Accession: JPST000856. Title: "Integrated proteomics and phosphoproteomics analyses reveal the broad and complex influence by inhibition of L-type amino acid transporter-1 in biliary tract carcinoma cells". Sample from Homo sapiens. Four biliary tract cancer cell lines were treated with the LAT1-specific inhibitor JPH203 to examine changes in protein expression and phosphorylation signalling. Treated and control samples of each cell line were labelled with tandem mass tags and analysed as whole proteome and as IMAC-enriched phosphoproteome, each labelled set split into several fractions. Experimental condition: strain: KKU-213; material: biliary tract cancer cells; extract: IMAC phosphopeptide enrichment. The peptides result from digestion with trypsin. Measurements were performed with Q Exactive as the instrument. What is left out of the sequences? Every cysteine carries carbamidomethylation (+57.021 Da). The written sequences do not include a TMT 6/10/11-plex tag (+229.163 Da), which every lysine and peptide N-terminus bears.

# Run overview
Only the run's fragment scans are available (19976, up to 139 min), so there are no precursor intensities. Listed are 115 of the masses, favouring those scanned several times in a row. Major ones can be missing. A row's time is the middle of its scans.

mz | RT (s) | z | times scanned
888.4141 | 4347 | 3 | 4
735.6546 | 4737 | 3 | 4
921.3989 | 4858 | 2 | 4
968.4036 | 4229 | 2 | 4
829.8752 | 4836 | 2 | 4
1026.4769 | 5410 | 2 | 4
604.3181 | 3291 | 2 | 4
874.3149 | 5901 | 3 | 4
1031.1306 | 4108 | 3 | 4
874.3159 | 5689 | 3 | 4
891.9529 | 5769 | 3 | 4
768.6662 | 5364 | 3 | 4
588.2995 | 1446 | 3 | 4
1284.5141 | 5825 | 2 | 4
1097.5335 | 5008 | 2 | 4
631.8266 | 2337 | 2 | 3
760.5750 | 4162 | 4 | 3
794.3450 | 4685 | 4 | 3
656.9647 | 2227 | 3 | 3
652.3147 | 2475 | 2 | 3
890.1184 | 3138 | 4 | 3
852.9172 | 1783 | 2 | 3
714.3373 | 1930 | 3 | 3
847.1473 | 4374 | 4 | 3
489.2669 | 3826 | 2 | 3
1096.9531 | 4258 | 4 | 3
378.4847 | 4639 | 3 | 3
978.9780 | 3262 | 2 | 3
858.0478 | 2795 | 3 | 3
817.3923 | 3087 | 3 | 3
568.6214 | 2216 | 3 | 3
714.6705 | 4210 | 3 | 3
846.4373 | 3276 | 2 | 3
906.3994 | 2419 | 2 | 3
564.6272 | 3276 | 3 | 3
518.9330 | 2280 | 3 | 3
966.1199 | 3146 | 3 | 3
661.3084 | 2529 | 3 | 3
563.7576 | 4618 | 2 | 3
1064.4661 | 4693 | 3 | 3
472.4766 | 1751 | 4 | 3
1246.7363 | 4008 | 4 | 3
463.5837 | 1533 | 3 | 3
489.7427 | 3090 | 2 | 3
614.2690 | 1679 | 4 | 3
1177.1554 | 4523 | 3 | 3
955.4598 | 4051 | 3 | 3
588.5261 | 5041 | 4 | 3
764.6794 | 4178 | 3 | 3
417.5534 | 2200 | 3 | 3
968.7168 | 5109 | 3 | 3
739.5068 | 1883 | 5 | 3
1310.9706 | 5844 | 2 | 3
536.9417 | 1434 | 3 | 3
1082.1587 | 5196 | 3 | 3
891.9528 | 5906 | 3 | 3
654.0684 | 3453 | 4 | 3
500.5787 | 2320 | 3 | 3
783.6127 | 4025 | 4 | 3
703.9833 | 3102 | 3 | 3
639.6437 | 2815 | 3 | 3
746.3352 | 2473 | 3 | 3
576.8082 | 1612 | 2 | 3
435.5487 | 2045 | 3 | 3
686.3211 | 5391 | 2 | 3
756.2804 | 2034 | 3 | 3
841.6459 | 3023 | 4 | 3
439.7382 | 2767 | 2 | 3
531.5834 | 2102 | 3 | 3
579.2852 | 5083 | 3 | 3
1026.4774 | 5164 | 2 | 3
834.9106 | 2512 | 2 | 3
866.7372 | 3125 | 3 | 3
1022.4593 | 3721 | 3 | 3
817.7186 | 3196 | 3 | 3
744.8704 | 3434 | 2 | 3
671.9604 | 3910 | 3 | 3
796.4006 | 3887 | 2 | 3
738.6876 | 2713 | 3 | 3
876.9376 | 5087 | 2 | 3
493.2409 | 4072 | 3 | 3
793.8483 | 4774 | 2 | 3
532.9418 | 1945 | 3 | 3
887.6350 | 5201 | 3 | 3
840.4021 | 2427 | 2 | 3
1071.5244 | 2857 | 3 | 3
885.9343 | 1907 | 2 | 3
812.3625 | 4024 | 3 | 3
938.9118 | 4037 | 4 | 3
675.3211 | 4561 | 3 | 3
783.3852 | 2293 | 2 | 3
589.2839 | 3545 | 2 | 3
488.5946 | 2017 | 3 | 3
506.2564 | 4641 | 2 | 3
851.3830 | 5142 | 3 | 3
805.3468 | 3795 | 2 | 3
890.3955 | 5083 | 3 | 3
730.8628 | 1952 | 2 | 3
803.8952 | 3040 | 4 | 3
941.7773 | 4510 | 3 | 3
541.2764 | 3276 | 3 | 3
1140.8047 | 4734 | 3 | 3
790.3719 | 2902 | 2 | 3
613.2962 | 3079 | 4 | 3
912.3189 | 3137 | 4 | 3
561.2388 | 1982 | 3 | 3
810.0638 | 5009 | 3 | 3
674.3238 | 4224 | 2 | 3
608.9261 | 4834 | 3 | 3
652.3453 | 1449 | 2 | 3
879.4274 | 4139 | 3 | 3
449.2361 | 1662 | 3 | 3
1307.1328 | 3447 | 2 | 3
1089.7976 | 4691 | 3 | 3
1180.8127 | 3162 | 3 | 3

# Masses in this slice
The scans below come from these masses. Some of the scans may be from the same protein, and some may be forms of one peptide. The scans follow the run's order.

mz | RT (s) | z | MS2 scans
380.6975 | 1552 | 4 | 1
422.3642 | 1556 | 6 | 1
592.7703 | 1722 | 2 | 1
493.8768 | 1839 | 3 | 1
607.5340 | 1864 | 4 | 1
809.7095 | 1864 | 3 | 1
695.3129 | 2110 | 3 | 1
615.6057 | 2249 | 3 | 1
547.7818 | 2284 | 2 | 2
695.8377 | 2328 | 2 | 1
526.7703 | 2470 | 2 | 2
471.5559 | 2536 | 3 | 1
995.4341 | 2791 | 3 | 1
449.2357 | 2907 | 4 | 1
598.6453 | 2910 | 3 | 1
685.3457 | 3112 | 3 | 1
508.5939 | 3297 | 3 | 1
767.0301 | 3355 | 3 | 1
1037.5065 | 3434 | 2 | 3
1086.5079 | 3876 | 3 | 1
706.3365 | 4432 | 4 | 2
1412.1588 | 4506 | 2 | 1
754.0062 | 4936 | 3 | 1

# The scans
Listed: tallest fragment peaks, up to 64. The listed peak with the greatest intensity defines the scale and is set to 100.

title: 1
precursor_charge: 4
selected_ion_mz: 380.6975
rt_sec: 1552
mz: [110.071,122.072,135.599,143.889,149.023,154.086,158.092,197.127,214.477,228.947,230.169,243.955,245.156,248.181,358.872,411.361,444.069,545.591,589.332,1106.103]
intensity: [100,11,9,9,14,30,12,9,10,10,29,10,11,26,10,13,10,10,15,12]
Peak annotations: none
Hits: unassigned

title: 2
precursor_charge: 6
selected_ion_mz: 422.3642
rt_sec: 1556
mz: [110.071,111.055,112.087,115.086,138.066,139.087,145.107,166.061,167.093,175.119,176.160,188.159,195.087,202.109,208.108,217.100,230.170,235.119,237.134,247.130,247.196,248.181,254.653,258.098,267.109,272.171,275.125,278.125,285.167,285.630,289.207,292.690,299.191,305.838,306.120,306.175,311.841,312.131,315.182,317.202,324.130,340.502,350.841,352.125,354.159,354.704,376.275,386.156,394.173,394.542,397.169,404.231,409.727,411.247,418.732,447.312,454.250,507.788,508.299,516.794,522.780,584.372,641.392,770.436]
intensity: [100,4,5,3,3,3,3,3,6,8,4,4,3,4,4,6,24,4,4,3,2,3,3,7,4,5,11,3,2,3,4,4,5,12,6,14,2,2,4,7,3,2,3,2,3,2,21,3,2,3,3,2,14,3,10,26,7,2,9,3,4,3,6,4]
Peak annotations: y1 +K 376.275; y2 +A 447.312; y3 +H 584.372; y3++ 292.690; y4 +G 641.392; y5 +E 770.436; y6++ +H 454.250; y7++ +H 522.780; y8+++ +H 394.542; b1 +S 317.202; b2 +S 404.231; b4-H3PO4++ 315.182; a1 289.207; int. GH-CO 167.093; int. GH 195.087; int. VH 237.134; int. HH-CO 247.130; int. HE 267.109; int. HH 275.125; int. HEG-H2O 306.120; int. HEG 324.130; immonium H 110.071; immonium R-NH3 112.087; intact tag 230.170
Hits:
1) SSS[Phospho]RPCS[Phospho]PVHHHEGHAK isolated at M+1 - 65%
2) S[Phospho]SSRPCS[Phospho]PVHHHEGHAK isolated at M+1 - 20%
3) SS[Phospho]SRPCS[Phospho]PVHHHEGHAK isolated at M+1 - 10%
These differ only in where the modification sits.

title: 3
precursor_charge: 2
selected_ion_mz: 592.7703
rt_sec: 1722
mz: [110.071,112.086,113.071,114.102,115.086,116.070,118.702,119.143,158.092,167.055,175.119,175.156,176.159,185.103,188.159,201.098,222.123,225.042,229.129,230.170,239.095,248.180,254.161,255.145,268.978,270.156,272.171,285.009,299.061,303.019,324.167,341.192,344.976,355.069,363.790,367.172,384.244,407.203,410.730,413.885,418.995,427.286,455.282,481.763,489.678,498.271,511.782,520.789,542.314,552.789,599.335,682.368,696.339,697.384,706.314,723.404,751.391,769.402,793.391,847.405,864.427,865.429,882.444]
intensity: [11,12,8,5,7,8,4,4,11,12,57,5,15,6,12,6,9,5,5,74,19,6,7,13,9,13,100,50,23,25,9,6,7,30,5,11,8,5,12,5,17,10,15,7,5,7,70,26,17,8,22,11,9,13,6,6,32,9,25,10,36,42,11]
Peak annotations: y1 +R 175.119; y2 +P 272.171; b2 +PG 384.244; b3 +A 455.282; b4 +S 542.314; b5 +G 599.335; y1-NH3 158.092; y2-H2O 254.161; y2-NH3 255.145; y3-H3PO4 341.192; b6-CH4SO 682.368; a3 427.286; immonium R-NH3 112.086; intact tag 230.170
Hits:
1) PGASGM[Oxidation]S[Phospho]PR - 99%

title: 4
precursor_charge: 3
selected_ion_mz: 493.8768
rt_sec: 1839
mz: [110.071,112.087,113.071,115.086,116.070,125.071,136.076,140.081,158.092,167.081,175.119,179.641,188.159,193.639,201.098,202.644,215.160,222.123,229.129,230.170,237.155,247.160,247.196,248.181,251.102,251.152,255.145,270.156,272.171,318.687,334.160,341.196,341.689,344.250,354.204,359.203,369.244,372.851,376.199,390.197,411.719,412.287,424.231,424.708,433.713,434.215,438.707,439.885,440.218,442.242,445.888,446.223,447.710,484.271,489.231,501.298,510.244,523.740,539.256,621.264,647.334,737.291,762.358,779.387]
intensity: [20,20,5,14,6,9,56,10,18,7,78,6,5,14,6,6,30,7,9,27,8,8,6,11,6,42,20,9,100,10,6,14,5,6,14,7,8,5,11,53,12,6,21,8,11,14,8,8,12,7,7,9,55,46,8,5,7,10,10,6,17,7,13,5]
Peak annotations: y1 +R 175.119; y2 +P 272.171; b1++ +R 193.639; b2 +D 501.298; b2++ 251.152; b4 +YD 779.387; b4++ 390.197; b5++ +D 447.710; y1-NH3 158.092; y2-NH3 255.145; y3-H3PO4 341.196; b2-NH3 484.271; b3-NH3 647.334; b4-NH3 762.358; b5-H2O++ 438.707; immonium R-NH3 112.087; immonium Y 136.076; intact tag 230.170
Hits:
1) RDYDDM[Oxidation]S[Phospho]PR - 99%

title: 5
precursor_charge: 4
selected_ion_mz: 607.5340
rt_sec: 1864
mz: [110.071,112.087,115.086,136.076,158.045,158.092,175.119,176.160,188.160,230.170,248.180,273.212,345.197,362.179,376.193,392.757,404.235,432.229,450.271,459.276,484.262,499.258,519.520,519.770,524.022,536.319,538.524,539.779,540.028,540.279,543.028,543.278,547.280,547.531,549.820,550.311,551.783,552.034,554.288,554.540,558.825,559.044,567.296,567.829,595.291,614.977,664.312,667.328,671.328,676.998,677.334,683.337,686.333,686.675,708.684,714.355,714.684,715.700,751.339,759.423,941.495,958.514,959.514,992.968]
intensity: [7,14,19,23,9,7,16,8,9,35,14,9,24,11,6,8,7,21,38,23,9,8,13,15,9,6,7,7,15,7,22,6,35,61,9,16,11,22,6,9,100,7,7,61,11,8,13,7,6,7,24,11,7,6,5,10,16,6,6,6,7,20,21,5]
Peak annotations: y1 +R 175.119; b1 +D 345.197; b2 +S 432.229; b3 +Y 595.291; b10++ 664.312; b18+++ 751.339; y1-NH3 158.092; a2 404.235; a3 567.296; immonium R-NH3 112.087; immonium Y 136.076; intact tag 230.170
Hits:
1) DSYSSSRSDLYSSCDRVGR isolated at M+1 - 60%

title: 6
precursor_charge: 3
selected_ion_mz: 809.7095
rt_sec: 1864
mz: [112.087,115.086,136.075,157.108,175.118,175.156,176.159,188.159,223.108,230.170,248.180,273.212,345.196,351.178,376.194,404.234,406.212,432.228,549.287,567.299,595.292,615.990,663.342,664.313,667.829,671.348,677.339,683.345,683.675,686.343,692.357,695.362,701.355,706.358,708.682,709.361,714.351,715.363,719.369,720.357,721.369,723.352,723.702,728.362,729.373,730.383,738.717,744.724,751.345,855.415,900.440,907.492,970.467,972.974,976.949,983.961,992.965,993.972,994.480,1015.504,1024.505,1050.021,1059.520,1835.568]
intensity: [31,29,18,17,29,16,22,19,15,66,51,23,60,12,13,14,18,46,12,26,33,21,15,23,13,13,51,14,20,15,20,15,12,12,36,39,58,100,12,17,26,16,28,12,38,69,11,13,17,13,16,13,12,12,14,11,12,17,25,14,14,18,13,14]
Peak annotations: y1 +R 175.118; b1 +D 345.196; b2 +S 432.228; b3 +Y 595.292; b10++ 664.313; y1-H2O 157.108; b5-H2O 751.345; b7-H2O 994.480; a2 404.234; a3 567.299; immonium R-NH3 112.087; immonium Y 136.075; intact tag 230.170
Hits:
1) DSYSSSRSDLYSSCDRVGR isolated at M+1 - 60%

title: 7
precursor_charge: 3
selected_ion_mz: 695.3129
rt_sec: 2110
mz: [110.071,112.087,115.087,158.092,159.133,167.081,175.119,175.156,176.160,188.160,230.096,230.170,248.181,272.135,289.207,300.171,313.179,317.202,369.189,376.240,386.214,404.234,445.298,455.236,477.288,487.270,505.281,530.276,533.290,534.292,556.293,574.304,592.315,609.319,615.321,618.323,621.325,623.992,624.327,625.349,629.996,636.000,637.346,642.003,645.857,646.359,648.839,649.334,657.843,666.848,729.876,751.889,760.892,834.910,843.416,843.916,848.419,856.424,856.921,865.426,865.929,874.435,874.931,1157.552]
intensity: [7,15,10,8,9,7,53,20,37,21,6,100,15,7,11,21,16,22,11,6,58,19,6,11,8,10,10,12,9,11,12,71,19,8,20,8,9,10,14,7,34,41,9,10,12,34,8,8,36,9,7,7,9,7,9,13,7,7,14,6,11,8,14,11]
Peak annotations: y1 +R 175.119; y3 +PN 386.214; b1 +S 317.202; b2 +S 404.234; b3 +T 505.281; y1-NH3 158.092; y2-NH3 272.135; y3-NH3 369.189; y4-H3PO4 455.236; y9-H3PO4++ 609.319; y10-H3PO4++ 657.843; b3-H2O 487.270; b4-H3PO4 574.304; a1 289.207; a2 376.240; a3 477.288; immonium R-NH3 112.087; intact tag 230.170
Hits:
1) SSTS[Phospho]PCGTSKS[Phospho]PNR - 75%
2) SSTSPCGTS[Phospho]KS[Phospho]PNR - 10%
3) SSTSPCGT[Phospho]SKS[Phospho]PNR - 10%
These differ only in where the modification sits.

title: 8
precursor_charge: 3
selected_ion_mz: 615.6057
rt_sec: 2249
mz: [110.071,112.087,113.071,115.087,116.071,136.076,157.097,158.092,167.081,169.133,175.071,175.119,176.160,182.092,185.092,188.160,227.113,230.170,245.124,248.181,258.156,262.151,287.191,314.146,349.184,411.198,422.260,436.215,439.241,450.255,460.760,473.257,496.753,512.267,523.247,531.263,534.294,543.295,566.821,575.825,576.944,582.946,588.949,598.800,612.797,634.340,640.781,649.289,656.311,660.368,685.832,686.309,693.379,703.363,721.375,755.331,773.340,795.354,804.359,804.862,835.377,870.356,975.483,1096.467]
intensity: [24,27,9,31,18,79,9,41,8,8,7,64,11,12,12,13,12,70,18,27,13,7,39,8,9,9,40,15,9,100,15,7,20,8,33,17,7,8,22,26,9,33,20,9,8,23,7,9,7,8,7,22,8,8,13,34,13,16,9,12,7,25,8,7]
Peak annotations: y1 +R 175.119; y2 +S 262.151; y3 +S 349.184; y4 +S 436.215; y5 +S 523.247; y6 +Y 686.309; b1 +G 287.191; b2 +Y 450.255; b4 +PS 634.340; b5 +S 721.375; b6++ +R 439.241; b7++ +D 496.753; y1-NH3 158.092; y2-NH3 245.124; y7-H3PO4 755.331; y8-H3PO4 870.356; y12-H3PO4++ 649.289; b5-H2O 703.363; b8-H3PO4++ 531.263; b9-H3PO4++ 612.797; b10-H3PO4++ 656.311; a2 422.260; a5 693.379; parent-H3PO4+++ 582.946; int. PS-CO 157.097; int. PS-H2O 167.081; int. SS 175.071; int. PS 185.092; immonium R-NH3 112.087; immonium Y 136.076; intact tag 230.170
Hits:
1) GYPSSRDS[Phospho]YSSSSR - 99%

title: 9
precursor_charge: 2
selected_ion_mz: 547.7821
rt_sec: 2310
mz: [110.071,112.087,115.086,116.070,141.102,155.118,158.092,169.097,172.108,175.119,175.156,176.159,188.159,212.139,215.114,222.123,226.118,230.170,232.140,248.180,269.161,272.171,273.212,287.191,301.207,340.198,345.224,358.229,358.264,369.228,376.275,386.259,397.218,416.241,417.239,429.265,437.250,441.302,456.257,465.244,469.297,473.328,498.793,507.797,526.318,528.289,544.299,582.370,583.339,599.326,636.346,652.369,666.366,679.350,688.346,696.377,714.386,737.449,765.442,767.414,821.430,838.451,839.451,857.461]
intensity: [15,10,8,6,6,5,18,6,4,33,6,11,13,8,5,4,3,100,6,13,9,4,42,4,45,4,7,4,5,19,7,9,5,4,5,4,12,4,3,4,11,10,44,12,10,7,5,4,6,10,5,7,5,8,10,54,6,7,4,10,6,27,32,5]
Peak annotations: y1 +R 175.119; y2 +G 232.140; y3 +L 345.224; b1 +A 301.207; b3 +PA 469.297; b4 +G 526.318; b5 +G 583.339; y1-NH3 158.092; y2-NH3 215.114; y6-H3PO4 528.289; y7-H3PO4 599.326; y8-H3PO4 696.377; b7-H3PO4 765.442; a1 273.212; a3 441.302; parent-H3PO4++ 498.793; int. PAG 226.118; immonium R-NH3 112.087; intact tag 230.170
Hits:
1) APAGGS[Phospho]LGR - 99%

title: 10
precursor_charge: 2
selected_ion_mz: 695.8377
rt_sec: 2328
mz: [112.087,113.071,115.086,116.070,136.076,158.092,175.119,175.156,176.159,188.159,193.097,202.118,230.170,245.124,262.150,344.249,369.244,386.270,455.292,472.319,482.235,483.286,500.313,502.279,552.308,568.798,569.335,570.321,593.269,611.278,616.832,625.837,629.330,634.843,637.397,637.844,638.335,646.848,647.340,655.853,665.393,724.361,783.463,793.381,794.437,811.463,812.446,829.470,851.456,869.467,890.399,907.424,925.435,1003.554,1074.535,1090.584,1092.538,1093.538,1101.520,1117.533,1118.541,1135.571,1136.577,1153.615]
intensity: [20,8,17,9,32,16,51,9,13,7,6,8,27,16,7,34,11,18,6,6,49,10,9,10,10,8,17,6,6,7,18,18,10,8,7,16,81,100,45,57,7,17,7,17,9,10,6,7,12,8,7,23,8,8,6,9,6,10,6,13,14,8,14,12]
Peak annotations: y1 +R 175.119; y2 +S 262.150; y4 +GY 482.235; y5 +E 611.278; y6 +L 724.361; b1 +R 386.270; b2 +N 500.313; y1-NH3 158.092; y2-NH3 245.124; y5-H2O 593.269; y7-H3PO4 793.381; y8-H3PO4 907.424; b2-NH3 483.286; b3-H3PO4 569.335; b5-H3PO4 811.463; a2 472.319; parent-H3PO4++ 646.848; immonium R-NH3 112.087; immonium Y 136.076; intact tag 230.170
Hits:
1) RNS[Phospho]LEGYSR - 99%

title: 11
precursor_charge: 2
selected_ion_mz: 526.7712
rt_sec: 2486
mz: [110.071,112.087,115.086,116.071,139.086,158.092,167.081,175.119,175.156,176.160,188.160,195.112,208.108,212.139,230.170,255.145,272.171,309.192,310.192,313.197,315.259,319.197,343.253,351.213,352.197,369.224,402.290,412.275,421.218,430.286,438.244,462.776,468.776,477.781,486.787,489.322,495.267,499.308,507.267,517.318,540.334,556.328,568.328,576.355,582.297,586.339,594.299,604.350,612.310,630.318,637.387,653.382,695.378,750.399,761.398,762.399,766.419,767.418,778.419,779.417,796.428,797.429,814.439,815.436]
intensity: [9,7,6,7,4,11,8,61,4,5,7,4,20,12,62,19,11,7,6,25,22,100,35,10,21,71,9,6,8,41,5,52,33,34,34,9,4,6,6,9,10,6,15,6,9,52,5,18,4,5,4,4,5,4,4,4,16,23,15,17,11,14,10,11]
Peak annotations: y1 +R 175.119; y2 +P 272.171; y3 +P 369.224; b1 +L 343.253; b2 +S 430.286; b3 +S 517.318; y1-NH3 158.092; y2-NH3 255.145; y3-H2O 351.213; y3-NH3 352.197; y4-H3PO4 438.244; y6-H3PO4 612.310; b2-H2O 412.275; b3-H2O 499.308; b4-H3PO4 586.339; a1 315.259; a2 402.290; a3 489.322; parent-H3PO4++ 477.781; immonium R-NH3 112.087; intact tag 230.170
Hits:
1) LSSS[Phospho]PPR - 99%

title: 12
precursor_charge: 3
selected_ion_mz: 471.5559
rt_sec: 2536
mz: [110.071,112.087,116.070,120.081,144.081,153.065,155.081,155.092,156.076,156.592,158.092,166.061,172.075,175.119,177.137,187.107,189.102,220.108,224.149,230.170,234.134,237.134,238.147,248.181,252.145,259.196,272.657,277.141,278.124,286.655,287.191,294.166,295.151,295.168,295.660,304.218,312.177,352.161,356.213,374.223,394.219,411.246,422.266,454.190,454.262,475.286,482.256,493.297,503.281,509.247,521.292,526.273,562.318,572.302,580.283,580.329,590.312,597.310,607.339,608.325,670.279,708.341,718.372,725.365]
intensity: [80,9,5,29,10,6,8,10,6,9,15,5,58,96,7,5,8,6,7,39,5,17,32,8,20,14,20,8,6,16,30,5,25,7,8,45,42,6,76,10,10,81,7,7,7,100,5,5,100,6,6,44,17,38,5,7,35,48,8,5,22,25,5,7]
Peak annotations: y1 +R 175.119; y2 +H 312.177; y2++ 156.592; y3 +V 411.246; y4 +D 526.273; y5 +A 597.310; y6 +Q 725.365; b1 +G 287.191; b2 +S[Phospho] 454.190; y1-NH3 158.092; y2-H2O 294.166; y2-NH3 295.151; y3-NH3 394.219; y4-NH3 509.247; y5-NH3 580.283; y6-NH3 708.341; b2-H3PO4 356.213; b3-H3PO4 503.281; b4-H3PO4 590.312; b4-H2O 670.279; b5-H3PO4 718.372; a1 259.196; int. VH 237.134; int. DVH 352.161; immonium H 110.071; immonium R-NH3 112.087; immonium F 120.081; intact tag 230.170
Hits:
1) GS[Phospho]FSQADVHR - 98%

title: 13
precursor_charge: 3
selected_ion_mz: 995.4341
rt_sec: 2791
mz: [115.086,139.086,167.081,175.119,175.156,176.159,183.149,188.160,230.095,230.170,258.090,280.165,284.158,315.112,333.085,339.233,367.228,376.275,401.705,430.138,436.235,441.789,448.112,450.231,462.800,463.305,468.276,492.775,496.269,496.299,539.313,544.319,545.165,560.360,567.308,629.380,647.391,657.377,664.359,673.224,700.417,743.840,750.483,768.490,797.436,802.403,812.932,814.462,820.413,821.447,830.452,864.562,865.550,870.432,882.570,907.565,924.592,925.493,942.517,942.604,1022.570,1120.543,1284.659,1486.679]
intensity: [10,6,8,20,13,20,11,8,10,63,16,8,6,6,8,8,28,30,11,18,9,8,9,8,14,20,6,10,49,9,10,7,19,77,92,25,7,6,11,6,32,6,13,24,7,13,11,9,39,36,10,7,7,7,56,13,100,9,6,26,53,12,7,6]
Peak annotations: y1 +K 376.275; y2 +S 463.305; y3 +P 560.360; b1 +H 367.228; b2 +E 496.269; b3 +A 567.308; b3++ 284.158; b4 +P 664.359; y4-H3PO4 629.380; y5-H3PO4 700.417; y6-H3PO4 814.462; y7-H3PO4 942.517; y12-H3PO4 1486.679; y12-H3PO4++ 743.840; b6-H3PO4 820.413; a1 339.233; a2 468.276; a3 539.313; int. PCG 315.112; int. CGD 333.085; int. PCGD 430.138; int. CGDD 448.112; int. PCGDD 545.165; int. PCGDDQ 673.224; intact tag 230.170
Hits:
1) HEAPSS[Phospho]PISGQPCGDDQNAS[Phospho]PSK - 80%
2) HEAPS[Phospho]SPISGQPCGDDQNAS[Phospho]PSK - 15%
3) HEAPSSPIS[Phospho]GQPCGDDQNAS[Phospho]PSK - 5%
These differ only in where the modification sits.

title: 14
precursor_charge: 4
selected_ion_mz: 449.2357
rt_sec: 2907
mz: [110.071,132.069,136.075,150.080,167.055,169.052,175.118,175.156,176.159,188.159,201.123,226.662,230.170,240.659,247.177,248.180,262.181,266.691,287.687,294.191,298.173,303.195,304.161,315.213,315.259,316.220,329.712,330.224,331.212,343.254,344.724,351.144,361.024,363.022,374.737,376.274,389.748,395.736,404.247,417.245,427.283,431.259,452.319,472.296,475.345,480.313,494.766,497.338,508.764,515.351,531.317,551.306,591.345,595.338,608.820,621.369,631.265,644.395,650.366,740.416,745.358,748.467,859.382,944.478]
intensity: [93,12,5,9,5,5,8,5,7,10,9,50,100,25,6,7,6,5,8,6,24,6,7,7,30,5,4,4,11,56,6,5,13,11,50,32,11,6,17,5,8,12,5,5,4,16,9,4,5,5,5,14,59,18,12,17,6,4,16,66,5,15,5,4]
Peak annotations: y1 +K 376.274; y2++ +R 266.691; y3++ +E 331.212; y4++ +E 395.736; b1 +I 343.254; b2 +H 480.313; b2++ 240.659; b3 +D 595.338; b3++ 298.173; y2-NH3 515.351; y3-NH3 644.395; y6-H3PO4++ 494.766; y7-H3PO4++ 551.306; y8-H3PO4++ 608.820; a1 315.259; a2 452.319; immonium H 110.071; intact tag 230.170
Hits:
1) IHDIS[Phospho]EEERK - 99%

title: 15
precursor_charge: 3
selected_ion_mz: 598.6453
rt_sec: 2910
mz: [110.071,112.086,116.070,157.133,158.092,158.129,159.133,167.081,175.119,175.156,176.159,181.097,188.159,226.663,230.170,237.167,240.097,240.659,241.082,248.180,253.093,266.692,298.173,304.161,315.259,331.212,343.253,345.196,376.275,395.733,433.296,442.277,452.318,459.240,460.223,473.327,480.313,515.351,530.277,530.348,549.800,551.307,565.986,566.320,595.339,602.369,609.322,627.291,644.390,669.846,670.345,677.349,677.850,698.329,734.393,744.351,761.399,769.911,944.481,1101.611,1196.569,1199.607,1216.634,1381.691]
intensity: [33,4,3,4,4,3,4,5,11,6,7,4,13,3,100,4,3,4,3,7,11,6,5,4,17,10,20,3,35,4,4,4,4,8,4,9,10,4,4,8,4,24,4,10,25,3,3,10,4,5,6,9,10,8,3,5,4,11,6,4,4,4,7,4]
Same neutral mass as scan 14, at another charge and at about the same time. The peaks in common include scan 14's b2, b2++, b3, b3++, y1, y2++, y3++ and y4++.
Peak annotations: y1 +K 376.275; y2++ +R 266.692; y3++ +E 331.212; y4++ +E 395.733; b1 +I 343.253; b2 +H 480.313; b2++ 240.659; b3 +D 595.339; b3++ 298.173; y2-NH3 515.351; y3-NH3 644.390; y7-H3PO4 1101.611; y7-H3PO4++ 551.307; y8-H3PO4 1216.634; y9-H3PO4++ 677.349; a1 315.259; a2 452.318; parent-H3PO4+++ 565.986; int. HD 253.093; immonium H 110.071; immonium R-NH3 112.086; intact tag 230.170; y9-H3PO4++ isotope 677.850
Hits:
1) IHDIS[Phospho]EEERK - 99%

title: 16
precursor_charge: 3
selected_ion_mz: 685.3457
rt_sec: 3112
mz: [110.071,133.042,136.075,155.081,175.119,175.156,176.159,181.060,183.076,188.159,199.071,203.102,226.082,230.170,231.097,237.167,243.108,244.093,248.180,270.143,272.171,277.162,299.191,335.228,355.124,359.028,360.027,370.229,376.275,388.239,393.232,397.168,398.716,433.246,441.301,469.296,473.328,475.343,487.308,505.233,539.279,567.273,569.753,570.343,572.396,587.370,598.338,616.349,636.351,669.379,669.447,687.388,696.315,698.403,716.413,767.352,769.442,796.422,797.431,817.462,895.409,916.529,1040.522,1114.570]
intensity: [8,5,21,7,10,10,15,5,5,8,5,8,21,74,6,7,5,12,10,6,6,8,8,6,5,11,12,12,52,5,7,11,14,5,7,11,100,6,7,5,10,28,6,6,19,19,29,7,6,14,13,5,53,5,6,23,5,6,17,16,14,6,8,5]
Peak annotations: y1 +K 376.275; y2 +P 473.328; y2++ 237.167; y3 +N 587.370; y4 +E 716.413; y5 +T 817.462; y6 +V 916.529; b1 +S[Phospho] 397.168; b3 +AV 567.273; b4 +E 696.315; b5 +A 767.352; b6 +Q 895.409; y3-NH3 570.343; y4-H2O 698.403; b2-H3PO4 370.229; b3-H3PO4 469.296; b4-H3PO4 598.338; b5-H3PO4 669.379; b6-H3PO4 797.431; b8-H3PO4 1040.522; a3 539.279; int. TE-CO 203.102; int. NE-H2O 226.082; int. TE 231.097; int. QN 243.108; int. NE 244.093; intact tag 230.170
Hits:
1) S[Phospho]AVEAQNEVTENPK - 99%

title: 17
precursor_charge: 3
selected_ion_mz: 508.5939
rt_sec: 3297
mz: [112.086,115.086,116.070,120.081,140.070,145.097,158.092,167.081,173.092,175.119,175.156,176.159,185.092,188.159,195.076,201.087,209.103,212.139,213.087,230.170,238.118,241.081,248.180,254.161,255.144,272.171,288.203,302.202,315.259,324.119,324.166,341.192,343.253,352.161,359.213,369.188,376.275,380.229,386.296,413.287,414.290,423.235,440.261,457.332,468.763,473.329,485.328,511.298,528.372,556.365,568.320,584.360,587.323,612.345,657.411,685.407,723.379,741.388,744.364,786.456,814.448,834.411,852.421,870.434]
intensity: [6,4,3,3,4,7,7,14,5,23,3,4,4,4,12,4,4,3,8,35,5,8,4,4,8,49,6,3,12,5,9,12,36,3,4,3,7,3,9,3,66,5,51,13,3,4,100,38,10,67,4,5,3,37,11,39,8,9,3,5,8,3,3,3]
Peak annotations: y1 +R 175.119; y2 +P 272.171; b1 +L 343.253; b2 +A 414.290; b3 +A 485.328; b4 +A 556.365; b5 +E 685.407; b6 +E 814.448; y1-NH3 158.092; y2-H2O 254.161; y2-NH3 255.144; y3-H3PO4 341.192; y4-H3PO4 440.261; y5-H3PO4 511.298; y6-H3PO4 612.345; y7-H3PO4 741.388; y8-H3PO4 870.434; a1 315.259; a2 386.296; a3 457.332; a4 528.372; a5 657.411; a6 786.456; int. TA-CO 145.097; int. TA 173.092; int. AE 201.087; immonium R-NH3 112.086; intact tag 230.170
Hits:
1) LAAAEETAVS[Phospho]PR - 99%

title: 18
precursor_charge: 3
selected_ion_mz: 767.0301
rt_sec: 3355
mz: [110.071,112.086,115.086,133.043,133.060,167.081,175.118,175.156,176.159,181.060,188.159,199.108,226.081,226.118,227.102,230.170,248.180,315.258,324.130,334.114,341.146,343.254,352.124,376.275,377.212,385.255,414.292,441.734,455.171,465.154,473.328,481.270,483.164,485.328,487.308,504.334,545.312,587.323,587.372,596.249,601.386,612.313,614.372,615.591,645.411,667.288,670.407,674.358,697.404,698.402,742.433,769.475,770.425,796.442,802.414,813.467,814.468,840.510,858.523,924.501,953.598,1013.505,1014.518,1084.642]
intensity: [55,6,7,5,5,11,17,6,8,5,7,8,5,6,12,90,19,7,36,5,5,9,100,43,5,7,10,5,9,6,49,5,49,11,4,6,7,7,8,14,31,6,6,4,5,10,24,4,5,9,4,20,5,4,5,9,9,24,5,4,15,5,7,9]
Peak annotations: y1 +K 376.275; y2 +P 473.328; y3 +N 587.372; y5 +PE 813.467; b1 +I 343.254; b2 +A 414.292; b3 +A 485.328; b4 +E 614.372; y4-H2O 698.402; y5-NH3 796.442; b6-H3PO4 770.425; b8-H3PO4 1013.505; a1 315.258; immonium C(cam) 133.043; intact tag 230.170; y5 isotope 814.468
Hits:
1) IAAES[Phospho]SENVDCPENPK isolated at M+1 - 65%
2) IAAESS[Phospho]ENVDCPENPK isolated at M+1 - 30%
These differ only in where the modification sits.

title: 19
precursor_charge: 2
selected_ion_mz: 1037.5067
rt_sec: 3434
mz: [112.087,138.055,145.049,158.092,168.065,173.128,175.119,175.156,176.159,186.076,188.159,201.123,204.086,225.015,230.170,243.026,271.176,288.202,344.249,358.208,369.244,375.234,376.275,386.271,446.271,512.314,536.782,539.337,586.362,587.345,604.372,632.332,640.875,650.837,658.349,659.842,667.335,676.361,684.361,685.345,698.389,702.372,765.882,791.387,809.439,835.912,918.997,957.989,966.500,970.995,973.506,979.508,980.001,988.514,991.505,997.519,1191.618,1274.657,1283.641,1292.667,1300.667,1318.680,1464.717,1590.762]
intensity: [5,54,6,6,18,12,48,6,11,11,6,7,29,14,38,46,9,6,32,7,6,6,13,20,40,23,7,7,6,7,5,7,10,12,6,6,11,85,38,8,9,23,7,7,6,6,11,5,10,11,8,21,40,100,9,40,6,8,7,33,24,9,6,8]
Peak annotations: y1 +R 175.119; y2 +I 288.202; y3 +S 375.234; y4 +A 446.271; y6 +TE 676.361; y7 +D 791.387; y9 +SI 991.505; y11 +SI 1191.618; b1 +R 386.271; b4 +GSG 587.345; b5 +D 702.372; y1-NH3 158.092; y2-NH3 271.176; y3-NH3 358.208; y6-H2O 658.349; y12-H3PO4 1274.657; y16-H3PO4 1590.762; b3-H2O 512.314; b5-H2O 684.361; b5-NH3 685.345; b9-H3PO4++ 536.782; b11-H3PO4 1300.667; b11-H3PO4++ 650.837; b13-H3PO4++ 765.882; parent-H3PO4++ 988.514; int. SI-CO 173.128; int. SI 201.123; immonium R-NH3 112.087; intact tag 230.170
Hits:
1) RGSGDT[Phospho]SISIDTEASIR - 60%
2) RGS[Phospho]GDTSISIDTEASIR - 30%
These differ only in where the modification sits.

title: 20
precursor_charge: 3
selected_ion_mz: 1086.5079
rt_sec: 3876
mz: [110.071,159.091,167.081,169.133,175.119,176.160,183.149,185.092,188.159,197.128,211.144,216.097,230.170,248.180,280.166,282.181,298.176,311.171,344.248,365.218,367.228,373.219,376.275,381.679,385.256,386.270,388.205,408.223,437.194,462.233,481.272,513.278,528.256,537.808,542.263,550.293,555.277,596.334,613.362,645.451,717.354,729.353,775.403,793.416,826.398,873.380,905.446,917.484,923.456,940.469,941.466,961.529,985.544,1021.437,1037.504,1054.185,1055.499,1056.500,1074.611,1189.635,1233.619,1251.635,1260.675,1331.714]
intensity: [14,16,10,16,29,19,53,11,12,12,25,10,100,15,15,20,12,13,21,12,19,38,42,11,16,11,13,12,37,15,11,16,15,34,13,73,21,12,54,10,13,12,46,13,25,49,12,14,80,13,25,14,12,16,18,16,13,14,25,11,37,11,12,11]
Peak annotations: y1 +K 376.275; y6 961.529; y6++ 481.272; y7 +L 1074.611; y7++ 537.808; y8 +D 1189.635; y9 +A 1260.675; y10 +A 1331.714; b1 +R 386.270; b4-H3PO4 613.362; b7-H3PO4 940.469; b8-H3PO4 1055.499; b8-H3PO4++ 528.256; immonium W 159.091; intact tag 230.170; b8-H3PO4 isotope 1056.500
Hits:
1) RSAS[Phospho]PDDDLGSSNWEAADLGNEERK - 75%
2) RS[Phospho]ASPDDDLGSSNWEAADLGNEERK - 10%
These differ only in where the modification sits.

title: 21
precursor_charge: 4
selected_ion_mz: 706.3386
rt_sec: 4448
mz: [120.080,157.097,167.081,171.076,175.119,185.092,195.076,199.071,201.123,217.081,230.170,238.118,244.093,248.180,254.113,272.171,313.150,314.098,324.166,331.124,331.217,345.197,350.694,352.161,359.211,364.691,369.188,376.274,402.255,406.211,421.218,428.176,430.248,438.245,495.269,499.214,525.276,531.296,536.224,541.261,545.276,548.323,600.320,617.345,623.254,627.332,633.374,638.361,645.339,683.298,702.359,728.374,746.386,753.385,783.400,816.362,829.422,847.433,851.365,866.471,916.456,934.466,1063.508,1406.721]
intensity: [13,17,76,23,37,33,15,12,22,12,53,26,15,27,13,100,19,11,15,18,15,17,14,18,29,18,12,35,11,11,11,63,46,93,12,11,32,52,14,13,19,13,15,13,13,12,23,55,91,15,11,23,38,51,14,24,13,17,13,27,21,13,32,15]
Peak annotations: y1 +R 175.119; y2 +P 272.171; y4 +PS[Phospho] 536.224; y5 +S 623.254; y7 +DL 851.365; b1 +E 359.211; b2 +A 430.248; b3 +T 531.296; b4 +N 645.339; b5 +T 746.386; b6 +T 847.433; b7 +S 934.466; b8 +E 1063.508; y4-H3PO4 438.245; y5-H3PO4 525.276; y6-H3PO4 638.361; y7-H3PO4 753.385; y8-H3PO4 866.471; y13-H3PO4 1406.721; b4-H2O 627.332; b5-H2O 728.374; b6-H2O 829.422; b7-H2O 916.456; a1 331.217; a2 402.255; a4 617.345; int. PS-CO 157.097; int. PS-H2O 167.081; int. PS 185.092; int. SE-H2O 199.071; int. LS 201.123; int. SE 217.081; int. QD 244.093; int. PSQ 313.150; int. SQD 331.124; int. PSQD 428.176; int. PSQDL 541.261; intact tag 230.170
Hits:
1) EATNTTSEPSAPSQDLLDLSPS[Phospho]PR - 99%

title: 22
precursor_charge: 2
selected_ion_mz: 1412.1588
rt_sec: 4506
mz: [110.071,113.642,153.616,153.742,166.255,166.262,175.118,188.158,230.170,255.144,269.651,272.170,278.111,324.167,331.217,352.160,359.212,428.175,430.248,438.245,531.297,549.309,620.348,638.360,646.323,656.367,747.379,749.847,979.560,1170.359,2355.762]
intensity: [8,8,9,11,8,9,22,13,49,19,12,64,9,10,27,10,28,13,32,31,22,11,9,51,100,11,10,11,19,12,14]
Peak annotations: y1 +R 175.118; y2 +P 272.170; b1 +E 359.212; b2 +A 430.248; b3 +T 531.297; y2-NH3 255.144; y4-H3PO4 438.245; y6-H3PO4 638.360; y9-H3PO4 979.560; a1 331.217; int. PSQD 428.175; intact tag 230.170
Hits:
1) EATNTTSEPSAPSQDLLDLSPS[Phospho]PR isolated at M+1 - 85%

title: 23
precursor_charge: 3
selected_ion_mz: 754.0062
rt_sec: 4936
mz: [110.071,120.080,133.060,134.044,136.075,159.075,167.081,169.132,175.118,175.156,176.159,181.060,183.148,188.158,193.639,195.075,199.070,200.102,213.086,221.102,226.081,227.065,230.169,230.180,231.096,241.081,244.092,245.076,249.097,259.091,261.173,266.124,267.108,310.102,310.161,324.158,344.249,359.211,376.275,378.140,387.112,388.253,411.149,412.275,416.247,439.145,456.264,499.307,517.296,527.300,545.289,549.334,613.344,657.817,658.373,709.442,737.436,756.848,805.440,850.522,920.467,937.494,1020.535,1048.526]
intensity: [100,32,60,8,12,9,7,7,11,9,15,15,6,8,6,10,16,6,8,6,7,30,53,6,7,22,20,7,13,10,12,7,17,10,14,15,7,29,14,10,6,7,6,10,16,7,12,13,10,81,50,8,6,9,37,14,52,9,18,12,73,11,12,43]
Peak annotations: y1 +D 134.044; b1 +E 359.211; b2 +P 456.264; b3 +A 527.300; b5 +PL 737.436; b6 +L 850.522; a3 499.307; a5 709.442; immonium Y 136.075; intact tag 230.169
Hits:
1) EPAPLLS[Phospho]AQYETLSDSDD - 80%
2) EPAPLLSAQY[Phospho]ETLSDSDD - 5%
These differ only in where the modification sits.

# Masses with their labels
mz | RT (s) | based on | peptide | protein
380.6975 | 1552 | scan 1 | unknown | -
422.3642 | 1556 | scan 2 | SSS[Phospho]RPCS[Phospho]PVHHHEGHAK isolated at M+1 (site uncertain) | USP20
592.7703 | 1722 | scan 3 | PGASGM[Oxidation]S[Phospho]PR | RBM15B
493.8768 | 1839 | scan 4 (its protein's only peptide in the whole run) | RDYDDM[Oxidation]S[Phospho]PR | HNRNPK (rests on one peptide)
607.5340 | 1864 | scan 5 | DSYSSSRSDLYSSCDRVGR isolated at M+1 (uncertain) | RBMXL1, if the peptide is right
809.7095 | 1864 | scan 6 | DSYSSSRSDLYSSCDRVGR isolated at M+1 (uncertain) | RBMXL1, if the peptide is right
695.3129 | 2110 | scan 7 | SSTS[Phospho]PCGTSKS[Phospho]PNR (site uncertain) | NCOR1
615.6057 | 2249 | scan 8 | GYPSSRDS[Phospho]YSSSSR | RBMXL1
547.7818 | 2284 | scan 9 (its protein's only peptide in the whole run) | APAGGS[Phospho]LGR | LSG1 (rests on one peptide)
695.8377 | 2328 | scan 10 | RNS[Phospho]LEGYSR | RBM15B
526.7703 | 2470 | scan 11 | LSSS[Phospho]PPR | USP20 (or a close relative)
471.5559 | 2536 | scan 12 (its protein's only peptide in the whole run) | GS[Phospho]FSQADVHR | RELA (rests on one peptide)
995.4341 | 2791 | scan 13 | HEAPSS[Phospho]PISGQPCGDDQNAS[Phospho]PSK (site uncertain) | NCOR1
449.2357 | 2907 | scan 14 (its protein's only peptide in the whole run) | IHDIS[Phospho]EEERK | PRDM10 (rests on one peptide)
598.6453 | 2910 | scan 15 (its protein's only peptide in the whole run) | IHDIS[Phospho]EEERK | PRDM10 (rests on one peptide)
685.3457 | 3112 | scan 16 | S[Phospho]AVEAQNEVTENPK | LRRFIP1
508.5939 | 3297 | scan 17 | LAAAEETAVS[Phospho]PR | PAXX
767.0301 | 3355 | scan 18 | IAAES[Phospho]SENVDCPENPK isolated at M+1 (site uncertain) | LRRFIP1
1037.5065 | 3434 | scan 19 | RGSGDT[Phospho]SISIDTEASIR (site uncertain) | LRRFIP1
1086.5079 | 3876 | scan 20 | RSAS[Phospho]PDDDLGSSNWEAADLGNEERK (site uncertain) | SMAP
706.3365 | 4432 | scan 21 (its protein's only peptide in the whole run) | EATNTTSEPSAPSQDLLDLSPS[Phospho]PR | TOM1L1 (rests on one peptide)
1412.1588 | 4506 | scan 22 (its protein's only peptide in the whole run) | EATNTTSEPSAPSQDLLDLSPS[Phospho]PR isolated at M+1 | TOM1L1 (rests on one peptide)
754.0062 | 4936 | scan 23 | EPAPLLS[Phospho]AQYETLSDSDD (site uncertain) | NCOR1

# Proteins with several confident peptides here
- Scans 2 and 11: 2 peptides of Ubiquitin carboxyl-terminal hydrolase 20 (USP20, Q9Y2K6). These scans cover residues 388-411 of its 914 residues. 1 of the peptides could also come from a close relative.
- Scans 3 and 10: 2 peptides of Putative RNA-binding protein 15B (RBM15B, Q8NDT2). These scans cover residues 103-111 and 560-568 of its 890 residues.
- Scans 7, 13 and 23: 3 peptides of Nuclear receptor corepressor 1 (NCOR1, O75376). These scans cover residues 153-175, 989-1002 and 2423-2440 of its 2440 residues.
- Scans 16, 18 and 19: 3 peptides of Leucine-rich repeat flightless-interacting protein 1 (LRRFIP1, Q32MZ4). These scans cover residues 118-134, 618-631 and 634-649 of its 808 residues.